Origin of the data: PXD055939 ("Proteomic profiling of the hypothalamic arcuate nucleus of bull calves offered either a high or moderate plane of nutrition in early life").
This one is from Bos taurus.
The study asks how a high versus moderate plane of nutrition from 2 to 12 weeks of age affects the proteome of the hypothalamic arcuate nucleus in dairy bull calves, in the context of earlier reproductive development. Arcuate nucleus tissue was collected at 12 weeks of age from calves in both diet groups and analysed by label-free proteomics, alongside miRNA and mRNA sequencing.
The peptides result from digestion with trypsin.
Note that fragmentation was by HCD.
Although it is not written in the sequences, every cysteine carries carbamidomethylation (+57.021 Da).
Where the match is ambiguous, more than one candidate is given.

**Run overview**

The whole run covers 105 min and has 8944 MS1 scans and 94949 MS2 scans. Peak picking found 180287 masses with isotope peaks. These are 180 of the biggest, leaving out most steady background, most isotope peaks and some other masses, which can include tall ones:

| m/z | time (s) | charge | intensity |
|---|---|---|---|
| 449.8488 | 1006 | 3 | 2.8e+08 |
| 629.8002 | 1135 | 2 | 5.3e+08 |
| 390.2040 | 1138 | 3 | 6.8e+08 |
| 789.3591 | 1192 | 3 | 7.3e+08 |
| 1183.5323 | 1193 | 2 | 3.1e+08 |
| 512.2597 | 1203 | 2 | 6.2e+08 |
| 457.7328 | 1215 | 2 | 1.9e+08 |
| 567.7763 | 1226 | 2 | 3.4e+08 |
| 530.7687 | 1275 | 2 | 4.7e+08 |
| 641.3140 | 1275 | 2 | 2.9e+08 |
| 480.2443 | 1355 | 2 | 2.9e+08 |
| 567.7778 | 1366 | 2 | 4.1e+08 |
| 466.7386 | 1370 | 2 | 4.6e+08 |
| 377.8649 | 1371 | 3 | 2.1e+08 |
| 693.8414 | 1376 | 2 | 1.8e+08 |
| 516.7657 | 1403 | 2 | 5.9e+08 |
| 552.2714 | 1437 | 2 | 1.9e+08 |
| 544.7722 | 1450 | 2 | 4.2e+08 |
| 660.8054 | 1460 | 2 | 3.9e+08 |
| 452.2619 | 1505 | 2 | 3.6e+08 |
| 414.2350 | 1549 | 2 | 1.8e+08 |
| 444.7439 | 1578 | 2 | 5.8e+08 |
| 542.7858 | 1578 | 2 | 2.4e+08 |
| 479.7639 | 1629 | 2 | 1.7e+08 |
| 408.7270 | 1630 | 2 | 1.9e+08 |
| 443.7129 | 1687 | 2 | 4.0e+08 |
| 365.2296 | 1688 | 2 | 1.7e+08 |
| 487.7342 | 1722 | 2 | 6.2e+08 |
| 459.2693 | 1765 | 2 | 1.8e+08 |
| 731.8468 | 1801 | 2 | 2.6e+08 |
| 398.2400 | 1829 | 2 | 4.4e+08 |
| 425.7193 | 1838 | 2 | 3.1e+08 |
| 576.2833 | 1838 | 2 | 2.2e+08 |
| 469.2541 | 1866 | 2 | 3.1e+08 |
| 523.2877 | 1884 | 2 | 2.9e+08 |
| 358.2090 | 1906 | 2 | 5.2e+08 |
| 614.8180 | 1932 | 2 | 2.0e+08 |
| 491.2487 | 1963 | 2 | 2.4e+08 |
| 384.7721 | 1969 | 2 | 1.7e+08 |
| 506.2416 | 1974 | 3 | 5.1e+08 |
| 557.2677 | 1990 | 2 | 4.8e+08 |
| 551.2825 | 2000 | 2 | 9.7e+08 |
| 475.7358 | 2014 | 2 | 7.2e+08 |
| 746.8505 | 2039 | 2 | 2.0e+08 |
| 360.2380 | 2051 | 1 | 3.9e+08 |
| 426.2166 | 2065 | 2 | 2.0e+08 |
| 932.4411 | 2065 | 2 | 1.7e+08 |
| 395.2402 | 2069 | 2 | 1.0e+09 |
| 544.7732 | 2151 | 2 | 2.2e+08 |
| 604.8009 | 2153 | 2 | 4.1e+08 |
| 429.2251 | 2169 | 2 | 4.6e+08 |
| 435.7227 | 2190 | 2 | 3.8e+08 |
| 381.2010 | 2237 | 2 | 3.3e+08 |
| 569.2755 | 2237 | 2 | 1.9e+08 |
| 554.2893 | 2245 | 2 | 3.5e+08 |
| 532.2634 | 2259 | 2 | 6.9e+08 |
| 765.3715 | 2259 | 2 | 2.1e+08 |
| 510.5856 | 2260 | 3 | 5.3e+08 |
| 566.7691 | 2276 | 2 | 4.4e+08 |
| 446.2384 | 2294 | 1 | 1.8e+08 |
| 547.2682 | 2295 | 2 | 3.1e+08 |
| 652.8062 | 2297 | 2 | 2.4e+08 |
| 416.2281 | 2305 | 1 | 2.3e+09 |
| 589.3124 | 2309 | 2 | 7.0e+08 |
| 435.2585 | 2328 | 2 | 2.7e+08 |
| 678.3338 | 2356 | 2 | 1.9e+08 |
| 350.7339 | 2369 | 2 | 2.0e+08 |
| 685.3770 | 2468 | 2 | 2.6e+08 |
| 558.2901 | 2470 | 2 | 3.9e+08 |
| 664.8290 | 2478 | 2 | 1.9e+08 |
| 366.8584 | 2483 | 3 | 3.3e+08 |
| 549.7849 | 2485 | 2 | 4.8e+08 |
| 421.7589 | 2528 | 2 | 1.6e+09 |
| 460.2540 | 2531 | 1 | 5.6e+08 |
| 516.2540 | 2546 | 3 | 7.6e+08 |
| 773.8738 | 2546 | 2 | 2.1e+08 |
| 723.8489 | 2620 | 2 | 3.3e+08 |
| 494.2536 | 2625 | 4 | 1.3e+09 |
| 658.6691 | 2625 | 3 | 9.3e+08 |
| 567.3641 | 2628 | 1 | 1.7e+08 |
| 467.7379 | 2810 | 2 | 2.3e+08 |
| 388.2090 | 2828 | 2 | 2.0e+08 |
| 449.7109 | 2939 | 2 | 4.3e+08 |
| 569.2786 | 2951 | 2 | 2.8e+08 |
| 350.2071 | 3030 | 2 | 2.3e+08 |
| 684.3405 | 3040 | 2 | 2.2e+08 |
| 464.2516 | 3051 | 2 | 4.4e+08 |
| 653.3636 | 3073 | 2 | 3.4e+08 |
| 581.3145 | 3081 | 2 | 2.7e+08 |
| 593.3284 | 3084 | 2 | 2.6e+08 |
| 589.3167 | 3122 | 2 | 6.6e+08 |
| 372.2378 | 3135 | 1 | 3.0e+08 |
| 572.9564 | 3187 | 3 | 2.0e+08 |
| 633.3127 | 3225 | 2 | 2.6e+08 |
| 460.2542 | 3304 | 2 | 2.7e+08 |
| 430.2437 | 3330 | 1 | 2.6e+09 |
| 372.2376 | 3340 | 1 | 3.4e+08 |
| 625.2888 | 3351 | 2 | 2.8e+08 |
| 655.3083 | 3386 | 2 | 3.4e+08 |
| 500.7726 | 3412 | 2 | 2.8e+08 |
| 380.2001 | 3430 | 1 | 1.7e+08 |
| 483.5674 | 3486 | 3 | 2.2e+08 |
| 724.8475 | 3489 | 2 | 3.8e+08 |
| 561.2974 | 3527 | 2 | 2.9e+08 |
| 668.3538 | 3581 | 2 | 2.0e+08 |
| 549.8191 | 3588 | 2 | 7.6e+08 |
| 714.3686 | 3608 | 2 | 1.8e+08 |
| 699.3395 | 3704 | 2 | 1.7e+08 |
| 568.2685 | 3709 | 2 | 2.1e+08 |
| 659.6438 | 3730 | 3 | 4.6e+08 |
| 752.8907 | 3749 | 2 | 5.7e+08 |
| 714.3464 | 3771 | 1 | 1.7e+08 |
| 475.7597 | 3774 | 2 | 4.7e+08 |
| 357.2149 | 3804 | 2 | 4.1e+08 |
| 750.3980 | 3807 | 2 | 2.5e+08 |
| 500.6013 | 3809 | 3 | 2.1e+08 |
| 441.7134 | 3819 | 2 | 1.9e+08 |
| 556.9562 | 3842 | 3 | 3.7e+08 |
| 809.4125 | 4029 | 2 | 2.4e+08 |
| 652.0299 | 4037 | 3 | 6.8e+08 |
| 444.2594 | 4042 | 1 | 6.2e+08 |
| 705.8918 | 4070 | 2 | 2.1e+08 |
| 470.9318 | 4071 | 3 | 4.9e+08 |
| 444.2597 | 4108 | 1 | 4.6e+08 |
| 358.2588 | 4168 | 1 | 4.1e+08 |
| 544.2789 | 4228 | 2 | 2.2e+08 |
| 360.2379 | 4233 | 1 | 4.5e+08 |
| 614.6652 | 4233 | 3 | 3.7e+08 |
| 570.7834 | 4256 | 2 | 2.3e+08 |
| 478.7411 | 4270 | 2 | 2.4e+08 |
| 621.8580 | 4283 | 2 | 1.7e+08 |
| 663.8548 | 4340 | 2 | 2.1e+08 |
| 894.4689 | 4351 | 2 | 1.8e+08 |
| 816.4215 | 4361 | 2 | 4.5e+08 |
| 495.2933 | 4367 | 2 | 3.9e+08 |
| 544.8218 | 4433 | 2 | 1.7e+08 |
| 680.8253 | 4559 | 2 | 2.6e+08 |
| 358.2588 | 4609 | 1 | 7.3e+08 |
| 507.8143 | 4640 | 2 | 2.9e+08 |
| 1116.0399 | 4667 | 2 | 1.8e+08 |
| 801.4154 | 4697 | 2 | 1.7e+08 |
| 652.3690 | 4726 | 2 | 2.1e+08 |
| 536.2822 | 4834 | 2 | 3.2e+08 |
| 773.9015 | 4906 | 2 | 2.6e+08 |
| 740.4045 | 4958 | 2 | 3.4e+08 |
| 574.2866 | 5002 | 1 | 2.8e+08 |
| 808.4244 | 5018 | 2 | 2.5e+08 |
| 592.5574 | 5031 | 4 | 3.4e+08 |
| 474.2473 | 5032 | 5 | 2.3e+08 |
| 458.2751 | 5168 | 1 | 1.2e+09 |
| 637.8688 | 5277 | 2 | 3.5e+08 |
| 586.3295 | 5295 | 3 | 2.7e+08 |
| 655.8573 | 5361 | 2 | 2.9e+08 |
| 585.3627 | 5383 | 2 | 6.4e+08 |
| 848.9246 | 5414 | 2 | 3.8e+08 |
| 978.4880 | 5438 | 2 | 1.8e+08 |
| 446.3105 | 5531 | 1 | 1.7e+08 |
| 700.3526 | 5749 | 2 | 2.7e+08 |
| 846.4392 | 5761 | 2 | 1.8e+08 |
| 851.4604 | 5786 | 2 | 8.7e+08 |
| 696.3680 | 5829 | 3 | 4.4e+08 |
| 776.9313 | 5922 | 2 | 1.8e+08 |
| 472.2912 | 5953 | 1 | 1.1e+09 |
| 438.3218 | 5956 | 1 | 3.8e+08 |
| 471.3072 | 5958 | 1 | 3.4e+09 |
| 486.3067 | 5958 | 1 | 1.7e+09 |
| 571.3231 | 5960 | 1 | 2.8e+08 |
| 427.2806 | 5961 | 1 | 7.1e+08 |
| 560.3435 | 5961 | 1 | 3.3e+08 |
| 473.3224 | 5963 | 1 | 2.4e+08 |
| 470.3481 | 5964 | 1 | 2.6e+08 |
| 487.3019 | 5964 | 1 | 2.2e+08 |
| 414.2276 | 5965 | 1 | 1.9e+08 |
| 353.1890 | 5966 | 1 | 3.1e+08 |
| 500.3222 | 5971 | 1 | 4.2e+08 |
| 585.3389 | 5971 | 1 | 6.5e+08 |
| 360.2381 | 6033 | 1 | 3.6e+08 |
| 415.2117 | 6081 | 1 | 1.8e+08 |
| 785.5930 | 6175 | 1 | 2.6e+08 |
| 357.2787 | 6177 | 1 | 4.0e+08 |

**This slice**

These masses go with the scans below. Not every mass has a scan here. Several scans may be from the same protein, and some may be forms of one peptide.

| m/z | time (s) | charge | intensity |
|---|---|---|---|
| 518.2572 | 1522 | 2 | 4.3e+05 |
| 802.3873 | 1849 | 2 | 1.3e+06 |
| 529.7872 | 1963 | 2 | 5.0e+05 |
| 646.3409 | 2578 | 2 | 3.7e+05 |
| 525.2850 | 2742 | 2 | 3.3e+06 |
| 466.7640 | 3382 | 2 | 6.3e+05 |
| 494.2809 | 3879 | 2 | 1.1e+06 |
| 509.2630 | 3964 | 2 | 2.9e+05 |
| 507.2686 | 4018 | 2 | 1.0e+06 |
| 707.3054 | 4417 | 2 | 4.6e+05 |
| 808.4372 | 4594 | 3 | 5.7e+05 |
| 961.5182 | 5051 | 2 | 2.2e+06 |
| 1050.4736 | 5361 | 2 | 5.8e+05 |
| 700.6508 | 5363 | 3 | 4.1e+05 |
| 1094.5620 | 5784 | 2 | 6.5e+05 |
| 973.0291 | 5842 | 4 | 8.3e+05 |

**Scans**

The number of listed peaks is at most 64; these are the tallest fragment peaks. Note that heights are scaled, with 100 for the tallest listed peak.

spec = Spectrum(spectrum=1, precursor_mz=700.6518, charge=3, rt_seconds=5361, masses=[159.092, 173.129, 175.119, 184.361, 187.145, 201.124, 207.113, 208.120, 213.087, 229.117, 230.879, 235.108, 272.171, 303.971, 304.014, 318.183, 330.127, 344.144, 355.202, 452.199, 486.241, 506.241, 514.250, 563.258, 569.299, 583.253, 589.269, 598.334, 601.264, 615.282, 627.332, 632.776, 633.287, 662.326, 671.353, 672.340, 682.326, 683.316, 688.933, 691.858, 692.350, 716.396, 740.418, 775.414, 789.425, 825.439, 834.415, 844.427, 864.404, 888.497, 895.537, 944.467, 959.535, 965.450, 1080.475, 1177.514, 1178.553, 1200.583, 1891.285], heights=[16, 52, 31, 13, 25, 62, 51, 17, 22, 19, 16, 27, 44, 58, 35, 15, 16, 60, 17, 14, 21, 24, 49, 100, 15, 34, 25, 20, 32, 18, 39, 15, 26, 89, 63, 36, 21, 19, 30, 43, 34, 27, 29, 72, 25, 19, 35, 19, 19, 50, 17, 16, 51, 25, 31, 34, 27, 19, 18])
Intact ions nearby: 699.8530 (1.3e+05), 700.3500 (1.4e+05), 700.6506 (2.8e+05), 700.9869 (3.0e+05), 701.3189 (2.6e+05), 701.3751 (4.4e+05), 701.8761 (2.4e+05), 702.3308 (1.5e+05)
Possible sequences:
1. SFESTVGQSPDMYSYVFR (confidence 90%)
Identified fragments:
175.119: y1
207.113: a2
235.108: b2
589.269: y9(2+)
632.776: y10(2+)
633.287: b6-18
671.353: y5
834.415: y6
965.450: y7
1080.475: y8
1177.514: y9

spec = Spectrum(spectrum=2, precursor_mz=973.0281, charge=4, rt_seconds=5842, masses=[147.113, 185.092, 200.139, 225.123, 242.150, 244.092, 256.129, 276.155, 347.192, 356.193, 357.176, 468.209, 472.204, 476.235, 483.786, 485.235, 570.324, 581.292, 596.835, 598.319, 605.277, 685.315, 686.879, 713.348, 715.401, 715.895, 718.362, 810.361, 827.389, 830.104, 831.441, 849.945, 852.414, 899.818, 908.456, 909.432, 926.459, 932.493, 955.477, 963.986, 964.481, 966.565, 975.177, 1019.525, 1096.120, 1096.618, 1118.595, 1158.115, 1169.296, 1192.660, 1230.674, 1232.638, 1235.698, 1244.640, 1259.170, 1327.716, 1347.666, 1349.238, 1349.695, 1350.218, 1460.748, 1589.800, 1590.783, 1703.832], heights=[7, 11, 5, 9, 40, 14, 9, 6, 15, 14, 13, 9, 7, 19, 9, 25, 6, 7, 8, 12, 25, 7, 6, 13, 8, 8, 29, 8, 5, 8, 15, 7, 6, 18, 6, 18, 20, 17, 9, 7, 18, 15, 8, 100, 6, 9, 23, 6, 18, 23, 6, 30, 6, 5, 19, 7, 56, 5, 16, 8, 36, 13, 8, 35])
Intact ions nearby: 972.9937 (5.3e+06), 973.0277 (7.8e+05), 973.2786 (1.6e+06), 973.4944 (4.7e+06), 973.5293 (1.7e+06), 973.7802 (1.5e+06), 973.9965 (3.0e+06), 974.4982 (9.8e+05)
Possible sequences:
1. [Acetyl]-AAAKPENLSLVVHGPGDLRLENYPIPEPGPNEVLLK (confidence 90%)
Identified fragments:
147.113: y1
185.092: b2
256.129: b3
357.176: internal ENL
483.786: y9(2+)
596.835: y11(2+)
686.879: b13(2+)
715.401: b14(2+)
831.441: y15-18(2+)
849.945: b17(2+)
899.818: b25(3+)
966.565: y9
975.177: b27(3+)
1096.120: y19(2+)
1096.618: y19(2+) 13C
1169.296: y32(3+)
1192.660: y11
1230.674: y22(2+)
1235.698: b12
1259.170: y23(2+)
1327.716: y24(2+)
1349.238: b25(2+)
Likely also present: LQNELDNVSTLLEEAEK (2+), giving b2 242.150, y2 276.155, y3 347.192, b3 356.193, y4 476.235, b4 485.235, b5 598.319, y5 605.277, b6 713.348, y6 718.362, b7 827.389, b8 926.459, y8 932.493, y9 1019.525, y10 1118.595, y11 1232.638, y12 1347.666, y13 1460.748, y14 1589.800, y15 1703.832

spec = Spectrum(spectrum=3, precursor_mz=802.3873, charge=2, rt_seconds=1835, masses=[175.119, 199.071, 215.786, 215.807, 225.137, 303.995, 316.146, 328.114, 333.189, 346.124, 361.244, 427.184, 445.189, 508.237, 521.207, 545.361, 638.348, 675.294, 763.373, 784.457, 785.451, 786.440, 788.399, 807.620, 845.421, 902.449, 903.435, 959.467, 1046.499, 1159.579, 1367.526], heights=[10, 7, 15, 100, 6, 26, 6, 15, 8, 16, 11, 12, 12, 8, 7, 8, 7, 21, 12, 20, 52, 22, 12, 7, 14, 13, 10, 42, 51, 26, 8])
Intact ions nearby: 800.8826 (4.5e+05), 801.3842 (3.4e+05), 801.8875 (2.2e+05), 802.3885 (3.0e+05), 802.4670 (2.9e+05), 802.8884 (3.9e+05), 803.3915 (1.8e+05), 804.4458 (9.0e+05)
Possible sequences:
1. ESEVLSGGGGGGGGAVSAR (confidence 99%)
Identified fragments:
175.119: y1
199.071: b2-18
328.114: b3-18
333.189: y3
346.124: b3
427.184: b4-18
445.189: b4
788.399: y10
845.421: y11
902.449: y12
959.467: y13
1046.499: y14
1159.579: y15

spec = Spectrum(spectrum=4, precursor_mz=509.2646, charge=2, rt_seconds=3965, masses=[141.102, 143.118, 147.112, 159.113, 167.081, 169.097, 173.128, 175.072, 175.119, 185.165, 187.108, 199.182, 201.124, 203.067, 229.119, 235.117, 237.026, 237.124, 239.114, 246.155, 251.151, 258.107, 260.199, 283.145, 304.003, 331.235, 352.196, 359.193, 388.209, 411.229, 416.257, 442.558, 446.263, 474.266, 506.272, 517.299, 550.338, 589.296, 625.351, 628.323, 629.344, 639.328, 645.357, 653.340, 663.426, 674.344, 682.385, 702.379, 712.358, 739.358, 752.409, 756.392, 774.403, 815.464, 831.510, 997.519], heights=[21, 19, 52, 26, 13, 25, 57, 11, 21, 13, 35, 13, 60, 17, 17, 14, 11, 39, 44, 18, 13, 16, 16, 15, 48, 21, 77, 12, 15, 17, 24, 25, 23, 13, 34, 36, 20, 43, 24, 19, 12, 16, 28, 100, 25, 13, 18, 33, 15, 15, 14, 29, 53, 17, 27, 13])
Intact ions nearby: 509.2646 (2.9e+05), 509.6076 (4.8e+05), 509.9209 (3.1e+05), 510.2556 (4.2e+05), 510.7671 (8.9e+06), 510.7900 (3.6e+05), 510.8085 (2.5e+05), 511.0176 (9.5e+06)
Possible sequences:
1. DSLLDLDAR (confidence 90%)
Identified fragments:
175.072: a2
175.119: y1
203.067: b2
246.155: y2
411.229: b4-18
474.266: y4
589.296: y5
639.328: b6-18
702.379: y6
815.464: y7
Likely also present: THLPGFVEQADALK (3+), giving y1 147.112, b2 239.114, y2 260.199, y3 331.235, b3 352.196, y4 446.263, b5 506.272, y5 517.299, y6 645.357, b6 653.340, b7 752.409, y7 774.403

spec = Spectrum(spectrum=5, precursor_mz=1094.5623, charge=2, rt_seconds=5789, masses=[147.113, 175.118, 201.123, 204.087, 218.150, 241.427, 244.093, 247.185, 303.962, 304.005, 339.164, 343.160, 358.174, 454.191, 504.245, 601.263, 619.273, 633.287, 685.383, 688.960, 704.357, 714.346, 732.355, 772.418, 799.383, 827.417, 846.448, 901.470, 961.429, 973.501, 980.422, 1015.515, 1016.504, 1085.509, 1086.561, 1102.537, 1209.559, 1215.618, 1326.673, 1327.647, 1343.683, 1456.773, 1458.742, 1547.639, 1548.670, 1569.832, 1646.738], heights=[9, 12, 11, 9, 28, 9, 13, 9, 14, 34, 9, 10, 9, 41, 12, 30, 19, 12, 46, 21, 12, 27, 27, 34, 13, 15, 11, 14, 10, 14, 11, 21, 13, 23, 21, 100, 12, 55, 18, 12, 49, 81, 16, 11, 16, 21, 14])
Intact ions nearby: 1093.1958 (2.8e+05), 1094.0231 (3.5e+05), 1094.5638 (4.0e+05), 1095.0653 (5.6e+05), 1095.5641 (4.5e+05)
Possible sequences:
1. EVGADFILQISNESPQEIAK (confidence 99%)
Identified fragments:
147.113: y1
201.123: a2
218.150: y2
244.093: internal NE
339.164: b4-18
343.160: internal VGAD
454.191: b5-18
601.263: b6-18
619.273: b6
685.383: y6
704.357: a7
714.346: b7-18
732.355: b7
772.418: y7
827.417: b8-18
901.470: y8
973.501: b9
1015.515: y9
1085.509: y10-17
1102.537: y10
1215.618: y11
1326.673: y12-17
1343.683: y12
1456.773: y13
1569.832: y14

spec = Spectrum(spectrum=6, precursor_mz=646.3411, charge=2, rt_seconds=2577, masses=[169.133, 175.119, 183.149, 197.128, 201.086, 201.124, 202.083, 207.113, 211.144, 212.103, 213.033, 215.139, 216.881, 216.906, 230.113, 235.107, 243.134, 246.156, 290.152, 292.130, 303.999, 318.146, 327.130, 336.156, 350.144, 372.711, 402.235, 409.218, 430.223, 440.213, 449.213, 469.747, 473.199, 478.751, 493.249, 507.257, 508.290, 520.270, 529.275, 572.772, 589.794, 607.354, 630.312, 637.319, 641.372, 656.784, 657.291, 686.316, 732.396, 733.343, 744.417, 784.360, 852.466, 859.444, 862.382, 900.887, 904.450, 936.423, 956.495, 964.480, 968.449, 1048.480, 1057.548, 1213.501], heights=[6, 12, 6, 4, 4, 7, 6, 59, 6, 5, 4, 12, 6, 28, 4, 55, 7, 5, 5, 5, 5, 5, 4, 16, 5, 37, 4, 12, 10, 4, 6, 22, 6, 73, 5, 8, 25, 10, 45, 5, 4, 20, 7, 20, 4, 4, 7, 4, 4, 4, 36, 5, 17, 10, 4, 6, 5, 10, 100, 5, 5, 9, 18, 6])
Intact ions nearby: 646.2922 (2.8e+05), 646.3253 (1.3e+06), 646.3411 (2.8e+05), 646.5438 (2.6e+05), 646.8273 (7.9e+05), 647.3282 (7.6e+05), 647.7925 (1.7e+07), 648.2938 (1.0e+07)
Possible sequences:
1. NPDIPNPAVAQR (confidence 90%)
Identified fragments:
175.119: y1
212.103: b2
327.130: b3
440.213: b4
641.372: y6
852.466: y8
Likely also present: SFTPDHVVYAR (2+), giving b2 235.107, y2 246.156, b3 336.156, y3 409.218, y4 508.290, y5 607.354, y6 744.417, b7 784.360, y7 859.444, y8 956.495, y9 1057.548

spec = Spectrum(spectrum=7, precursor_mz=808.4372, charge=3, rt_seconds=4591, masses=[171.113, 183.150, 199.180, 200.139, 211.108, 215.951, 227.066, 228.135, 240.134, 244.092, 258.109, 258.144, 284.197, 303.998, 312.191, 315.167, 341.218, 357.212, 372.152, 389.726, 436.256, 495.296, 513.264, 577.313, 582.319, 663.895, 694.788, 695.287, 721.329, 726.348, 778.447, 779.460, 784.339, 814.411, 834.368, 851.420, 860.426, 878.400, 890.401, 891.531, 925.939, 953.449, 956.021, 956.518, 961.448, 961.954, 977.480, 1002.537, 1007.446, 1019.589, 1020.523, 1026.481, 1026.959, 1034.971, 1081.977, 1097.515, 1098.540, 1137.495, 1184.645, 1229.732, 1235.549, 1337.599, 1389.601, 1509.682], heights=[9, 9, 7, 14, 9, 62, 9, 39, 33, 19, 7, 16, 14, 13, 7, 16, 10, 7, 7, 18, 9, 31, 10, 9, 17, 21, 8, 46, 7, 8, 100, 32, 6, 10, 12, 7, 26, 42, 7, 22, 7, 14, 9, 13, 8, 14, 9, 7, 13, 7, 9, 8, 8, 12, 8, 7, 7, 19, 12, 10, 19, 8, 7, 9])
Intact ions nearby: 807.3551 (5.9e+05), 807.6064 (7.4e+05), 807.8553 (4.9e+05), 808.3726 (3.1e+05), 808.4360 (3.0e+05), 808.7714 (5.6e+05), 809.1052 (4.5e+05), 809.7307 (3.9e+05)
Possible sequences:
1. NLSPTPAGSSQGPPLQIPVSPGPPK (confidence 90%)
Identified fragments:
171.113: y3(2+)
200.139: a2
211.108: b2-17
228.135: b2
315.167: b3
341.218: y3
389.726: y8(2+)
436.256: internal PPLQ
495.296: y5
513.264: b5
582.319: y6
663.895: y13(2+)
778.447: y8
891.531: y9
956.021: y20(2+)
956.518: y20(2+) 13C
1019.589: y10
1097.515: b12
1229.732: y12

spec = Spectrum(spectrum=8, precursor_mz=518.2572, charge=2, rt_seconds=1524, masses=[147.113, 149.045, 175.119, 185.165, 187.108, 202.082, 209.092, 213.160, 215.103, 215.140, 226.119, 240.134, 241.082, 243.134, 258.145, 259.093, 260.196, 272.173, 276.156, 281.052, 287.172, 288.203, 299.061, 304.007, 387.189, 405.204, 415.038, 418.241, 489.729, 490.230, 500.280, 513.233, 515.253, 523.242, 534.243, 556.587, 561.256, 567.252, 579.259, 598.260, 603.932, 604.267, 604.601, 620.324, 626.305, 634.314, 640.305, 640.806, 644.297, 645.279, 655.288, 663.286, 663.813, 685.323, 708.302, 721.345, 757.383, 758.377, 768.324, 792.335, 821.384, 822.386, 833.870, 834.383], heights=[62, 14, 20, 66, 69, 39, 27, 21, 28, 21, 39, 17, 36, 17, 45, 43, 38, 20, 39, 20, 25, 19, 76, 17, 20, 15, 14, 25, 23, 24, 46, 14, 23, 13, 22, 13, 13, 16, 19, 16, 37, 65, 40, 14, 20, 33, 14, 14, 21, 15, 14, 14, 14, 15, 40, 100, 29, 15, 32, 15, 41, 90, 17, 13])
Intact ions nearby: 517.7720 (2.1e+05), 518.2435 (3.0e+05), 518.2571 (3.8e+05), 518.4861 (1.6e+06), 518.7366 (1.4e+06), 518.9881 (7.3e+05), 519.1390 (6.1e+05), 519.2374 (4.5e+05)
Possible sequences:
1. SGGLSTDVGSR (confidence 90%)
Identified fragments:
175.119: y1
202.082: b3
418.241: y4
515.253: y5-18
634.314: y6
721.345: y7

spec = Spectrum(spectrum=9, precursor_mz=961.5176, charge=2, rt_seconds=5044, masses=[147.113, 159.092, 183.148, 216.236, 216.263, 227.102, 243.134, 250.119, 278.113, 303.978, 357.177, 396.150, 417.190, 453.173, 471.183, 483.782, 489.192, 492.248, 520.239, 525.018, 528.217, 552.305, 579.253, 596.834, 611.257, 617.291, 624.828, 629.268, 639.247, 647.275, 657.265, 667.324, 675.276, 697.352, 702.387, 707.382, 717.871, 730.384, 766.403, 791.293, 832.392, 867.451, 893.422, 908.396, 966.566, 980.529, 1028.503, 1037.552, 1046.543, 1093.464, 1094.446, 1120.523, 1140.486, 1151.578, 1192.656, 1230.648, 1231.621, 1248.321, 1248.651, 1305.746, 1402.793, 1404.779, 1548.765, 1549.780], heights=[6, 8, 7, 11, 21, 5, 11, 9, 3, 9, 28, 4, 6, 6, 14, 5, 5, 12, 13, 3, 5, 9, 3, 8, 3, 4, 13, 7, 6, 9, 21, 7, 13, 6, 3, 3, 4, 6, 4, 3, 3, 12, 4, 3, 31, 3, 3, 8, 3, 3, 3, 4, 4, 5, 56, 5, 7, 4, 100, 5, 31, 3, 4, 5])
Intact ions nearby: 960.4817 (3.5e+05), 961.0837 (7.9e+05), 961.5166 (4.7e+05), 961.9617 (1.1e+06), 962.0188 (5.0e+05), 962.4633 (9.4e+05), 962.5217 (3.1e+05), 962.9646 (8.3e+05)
Against scan 2, the neutral mass is about 1967.06 Da lighter. The peaks in common include that scan's y1, y9, y9(2+), y11 and y11(2+).
Possible sequences:
1. LENYPIPEPGPNEVLLK (confidence 99%)
Identified fragments:
147.113: y1
243.134: b2
357.177: b3
483.782: y9(2+)
492.248: a4
520.239: b4
596.834: y11(2+)
617.291: b5
702.387: a6
730.384: b6
966.566: y9
1192.656: y11
1305.746: y12
1402.793: y13
1549.780: b14
Likely also present: ETGSGGWPNGLTVDYLEK (2+), giving b6 489.192, y4 552.305, b7 675.276, y6 766.403, y7 867.451, y8 980.529, y9 1037.552, y11 1248.651, y14 1548.765

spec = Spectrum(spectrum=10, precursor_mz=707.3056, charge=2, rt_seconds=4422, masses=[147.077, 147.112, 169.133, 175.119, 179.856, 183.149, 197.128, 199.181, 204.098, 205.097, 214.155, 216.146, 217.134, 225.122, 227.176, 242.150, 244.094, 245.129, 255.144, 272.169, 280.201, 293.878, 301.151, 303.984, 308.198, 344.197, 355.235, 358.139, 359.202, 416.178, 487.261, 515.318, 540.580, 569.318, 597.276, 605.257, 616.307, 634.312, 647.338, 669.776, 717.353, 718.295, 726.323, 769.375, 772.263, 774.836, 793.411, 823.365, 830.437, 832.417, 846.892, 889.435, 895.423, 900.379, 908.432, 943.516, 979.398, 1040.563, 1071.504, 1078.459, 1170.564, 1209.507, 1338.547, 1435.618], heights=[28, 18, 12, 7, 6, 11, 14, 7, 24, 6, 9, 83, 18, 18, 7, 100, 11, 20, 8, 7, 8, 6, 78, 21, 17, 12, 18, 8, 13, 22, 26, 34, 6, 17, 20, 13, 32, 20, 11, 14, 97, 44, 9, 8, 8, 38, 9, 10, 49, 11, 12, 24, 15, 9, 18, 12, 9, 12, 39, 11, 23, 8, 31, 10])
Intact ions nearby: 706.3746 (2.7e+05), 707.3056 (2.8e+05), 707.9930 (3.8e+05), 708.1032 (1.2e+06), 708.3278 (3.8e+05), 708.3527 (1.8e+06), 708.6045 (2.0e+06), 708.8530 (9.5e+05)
Possible sequences:
1. MFGSSM[Oxidation]DLIDPGQ (confidence 80%)
2. M[Oxidation]FGSSMDLIDPGQ (confidence 5%)
Identified fragments (first sequence):
147.077: y1
204.098: y2
301.151: y3
416.178: y4
772.263: b7

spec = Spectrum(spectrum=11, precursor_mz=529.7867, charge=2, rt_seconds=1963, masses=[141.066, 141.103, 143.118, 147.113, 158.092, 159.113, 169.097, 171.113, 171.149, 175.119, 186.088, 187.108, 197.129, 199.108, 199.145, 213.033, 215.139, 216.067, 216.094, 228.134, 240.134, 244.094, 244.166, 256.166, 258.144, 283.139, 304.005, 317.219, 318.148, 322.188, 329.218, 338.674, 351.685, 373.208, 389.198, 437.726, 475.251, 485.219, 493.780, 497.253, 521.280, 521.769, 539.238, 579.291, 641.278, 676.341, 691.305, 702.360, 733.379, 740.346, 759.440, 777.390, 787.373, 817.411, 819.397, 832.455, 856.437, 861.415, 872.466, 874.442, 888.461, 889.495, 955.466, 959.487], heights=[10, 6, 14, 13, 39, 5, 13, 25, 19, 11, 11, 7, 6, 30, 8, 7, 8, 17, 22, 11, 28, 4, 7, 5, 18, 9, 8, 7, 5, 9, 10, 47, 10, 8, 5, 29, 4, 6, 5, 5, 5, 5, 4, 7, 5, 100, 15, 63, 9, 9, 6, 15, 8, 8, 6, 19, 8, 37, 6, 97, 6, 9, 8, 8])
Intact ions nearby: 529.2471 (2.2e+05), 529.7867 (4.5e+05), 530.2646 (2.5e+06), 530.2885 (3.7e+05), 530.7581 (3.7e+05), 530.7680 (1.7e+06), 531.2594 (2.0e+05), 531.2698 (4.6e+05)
Possible sequences:
1. VSAVPANMAAK (confidence 99%)
Identified fragments:
147.113: y1
159.113: a2
169.097: b2-18
187.108: b2
240.134: b3-18
258.144: b3
351.685: y7(2+)
702.360: y7
872.466: y9
Likely also present: NAPTPQEFR (2+), giving y1 175.119, b2 186.088, b3 283.139, y2 322.188, y4 579.291, y5 676.341, y6 777.390, y7 874.442

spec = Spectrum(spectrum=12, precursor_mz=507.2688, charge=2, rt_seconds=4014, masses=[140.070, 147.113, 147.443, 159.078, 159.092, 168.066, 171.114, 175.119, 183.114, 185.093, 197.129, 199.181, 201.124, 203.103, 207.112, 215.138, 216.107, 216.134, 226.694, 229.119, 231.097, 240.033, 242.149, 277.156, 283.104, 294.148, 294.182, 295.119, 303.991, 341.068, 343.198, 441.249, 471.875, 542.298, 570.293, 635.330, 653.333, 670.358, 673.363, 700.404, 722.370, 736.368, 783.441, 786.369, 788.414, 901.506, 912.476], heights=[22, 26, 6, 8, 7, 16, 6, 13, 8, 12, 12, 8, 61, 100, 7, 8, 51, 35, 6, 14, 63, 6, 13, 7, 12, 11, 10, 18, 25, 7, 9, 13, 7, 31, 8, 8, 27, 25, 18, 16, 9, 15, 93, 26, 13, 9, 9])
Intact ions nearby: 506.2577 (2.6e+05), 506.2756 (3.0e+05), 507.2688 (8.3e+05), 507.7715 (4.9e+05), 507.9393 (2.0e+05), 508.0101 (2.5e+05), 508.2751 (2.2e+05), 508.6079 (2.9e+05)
Possible sequences:
1. TEIQTFFK (confidence 99%)
Identified fragments:
147.113: y1
203.103: a2
231.097: b2
242.149: internal IQ
277.156: y2-17
294.182: y2
343.198: internal IQT
441.249: y3
542.298: y4
653.333: y5-17
670.358: y5
783.441: y6
912.476: y7

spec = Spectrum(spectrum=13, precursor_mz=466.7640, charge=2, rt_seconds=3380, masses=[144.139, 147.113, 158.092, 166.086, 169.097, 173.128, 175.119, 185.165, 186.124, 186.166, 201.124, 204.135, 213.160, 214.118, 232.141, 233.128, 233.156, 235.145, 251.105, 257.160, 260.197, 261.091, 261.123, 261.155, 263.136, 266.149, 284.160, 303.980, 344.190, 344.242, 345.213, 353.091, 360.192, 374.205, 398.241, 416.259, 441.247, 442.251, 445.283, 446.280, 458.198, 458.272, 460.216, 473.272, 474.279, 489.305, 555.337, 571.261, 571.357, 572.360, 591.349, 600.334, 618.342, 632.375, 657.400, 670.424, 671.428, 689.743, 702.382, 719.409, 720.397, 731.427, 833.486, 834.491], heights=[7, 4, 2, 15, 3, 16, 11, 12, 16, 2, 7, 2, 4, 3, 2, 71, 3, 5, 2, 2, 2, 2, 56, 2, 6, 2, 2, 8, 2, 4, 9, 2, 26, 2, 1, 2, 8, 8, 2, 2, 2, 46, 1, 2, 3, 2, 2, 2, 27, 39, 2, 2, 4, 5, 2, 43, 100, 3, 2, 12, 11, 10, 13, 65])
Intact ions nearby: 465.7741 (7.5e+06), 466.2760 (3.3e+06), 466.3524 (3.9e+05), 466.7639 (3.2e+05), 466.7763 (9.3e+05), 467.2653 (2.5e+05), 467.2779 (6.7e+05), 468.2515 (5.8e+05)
Possible sequences:
1. NVSPFQLK (confidence 90%)
Identified fragments:
147.113: y1
186.124: a2
214.118: b2
260.197: y2
632.375: y5
702.382: y6-17
719.409: y6

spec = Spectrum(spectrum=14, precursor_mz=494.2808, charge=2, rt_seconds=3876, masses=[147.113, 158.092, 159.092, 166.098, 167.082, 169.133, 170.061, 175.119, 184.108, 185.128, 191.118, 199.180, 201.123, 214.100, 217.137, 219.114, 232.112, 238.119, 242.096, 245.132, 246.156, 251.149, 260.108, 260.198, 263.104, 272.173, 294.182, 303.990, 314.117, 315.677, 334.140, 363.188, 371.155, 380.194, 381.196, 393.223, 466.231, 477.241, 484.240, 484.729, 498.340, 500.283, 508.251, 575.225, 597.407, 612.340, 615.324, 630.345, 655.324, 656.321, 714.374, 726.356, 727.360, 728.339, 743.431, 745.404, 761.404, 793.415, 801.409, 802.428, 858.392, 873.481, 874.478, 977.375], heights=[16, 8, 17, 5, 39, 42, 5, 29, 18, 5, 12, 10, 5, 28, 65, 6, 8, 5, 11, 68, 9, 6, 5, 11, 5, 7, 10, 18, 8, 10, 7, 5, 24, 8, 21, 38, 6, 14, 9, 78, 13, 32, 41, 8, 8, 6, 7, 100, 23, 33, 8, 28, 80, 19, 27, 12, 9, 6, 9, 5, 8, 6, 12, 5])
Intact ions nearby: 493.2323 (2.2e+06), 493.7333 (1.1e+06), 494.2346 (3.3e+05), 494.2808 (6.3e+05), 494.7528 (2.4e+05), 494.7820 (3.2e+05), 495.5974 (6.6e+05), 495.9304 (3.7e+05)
Possible sequences:
1. LMIPSADLK (confidence 99%)
Identified fragments:
147.113: y1
217.137: a2
245.132: b2
260.198: y2
315.677: y6(2+)
371.155: internal PSAD
484.240: internal PSADL
612.340: y6-18
630.345: y6
743.431: y7
874.478: y8

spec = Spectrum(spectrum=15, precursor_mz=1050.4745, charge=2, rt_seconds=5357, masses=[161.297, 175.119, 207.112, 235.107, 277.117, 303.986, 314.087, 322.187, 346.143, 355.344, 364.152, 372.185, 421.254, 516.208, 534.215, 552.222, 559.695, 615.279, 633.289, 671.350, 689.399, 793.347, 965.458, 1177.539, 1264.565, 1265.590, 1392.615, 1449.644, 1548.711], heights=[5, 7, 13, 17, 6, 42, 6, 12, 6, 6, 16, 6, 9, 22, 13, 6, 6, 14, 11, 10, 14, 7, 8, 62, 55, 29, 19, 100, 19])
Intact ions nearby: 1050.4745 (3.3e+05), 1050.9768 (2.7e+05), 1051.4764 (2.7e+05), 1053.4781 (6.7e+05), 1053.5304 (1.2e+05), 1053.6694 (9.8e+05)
The same neutral mass as scan 1, in a different charge state and at about the same time. Shared peaks include scan 1's b2, y1, y5, y7 and y9.
Possible sequences:
1. SFESTVGQSPDMYSYVFR (confidence 99%)
Identified fragments:
175.119: y1
207.112: a2
235.107: b2
277.117: internal FE
322.187: y2
346.143: b3-18
364.152: b3
372.185: internal VGQS
421.254: y3
534.215: b5-18
633.289: b6-18
671.350: y5
965.458: y7
1177.539: y9
1264.565: y10
1392.615: y11
1449.644: y12
1548.711: y13

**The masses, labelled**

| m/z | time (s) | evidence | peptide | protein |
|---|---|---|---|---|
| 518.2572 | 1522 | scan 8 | SGGLSTDVGSR | SBF1 |
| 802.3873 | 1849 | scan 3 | ESEVLSGGGGGGGGAVSAR | SLC6A11 |
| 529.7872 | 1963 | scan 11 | VSAVPANMAAK | ZFR |
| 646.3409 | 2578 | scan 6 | NPDIPNPAVAQR | SMARCA1 |
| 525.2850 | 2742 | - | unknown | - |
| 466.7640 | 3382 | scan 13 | NVSPFQLK | SMARCA1 |
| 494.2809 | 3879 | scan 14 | LMIPSADLK | SLC6A11 |
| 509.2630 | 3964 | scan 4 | DSLLDLDAR | PEG3 |
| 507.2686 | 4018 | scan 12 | TEIQTFFK | ARFGAP2 |
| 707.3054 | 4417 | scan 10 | MFGSSM[Oxidation]DLIDPGQ (site uncertain) | PRKAR2A |
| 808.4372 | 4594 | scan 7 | NLSPTPAGSSQGPPLQIPVSPGPPK | LNPK |
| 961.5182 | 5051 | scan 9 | LENYPIPEPGPNEVLLK | SORD |
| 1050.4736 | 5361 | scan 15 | SFESTVGQSPDMYSYVFR | M6PR |
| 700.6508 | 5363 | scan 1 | SFESTVGQSPDMYSYVFR | M6PR |
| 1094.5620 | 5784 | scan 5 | EVGADFILQISNESPQEIAK | SORD |
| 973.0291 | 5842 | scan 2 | [Acetyl]-AAAKPENLSLVVHGPGDLRLENYPIPEPGPNEVLLK | SORD |

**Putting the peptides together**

- Scans 2, 5 and 9: 3 peptides of Sorbitol dehydrogenase (SORD, Q58D31). These scans cover residues 2-37 and 214-233 of its 356 residues.
- Scans 3 and 14: 2 peptides of Transporter (SLC6A11, E1BPI1). These scans cover residues 20-38 and 585-593 of its 630 residues.
- Scans 6 and 13: 2 peptides of SWI/SNF related, matrix associated, actin dependent regulator of chromatin, subfamily a, member 1 (SMARCA1, A0AAA9T5D6). These scans cover residues 116-123 and 874-885 of its 1126 residues.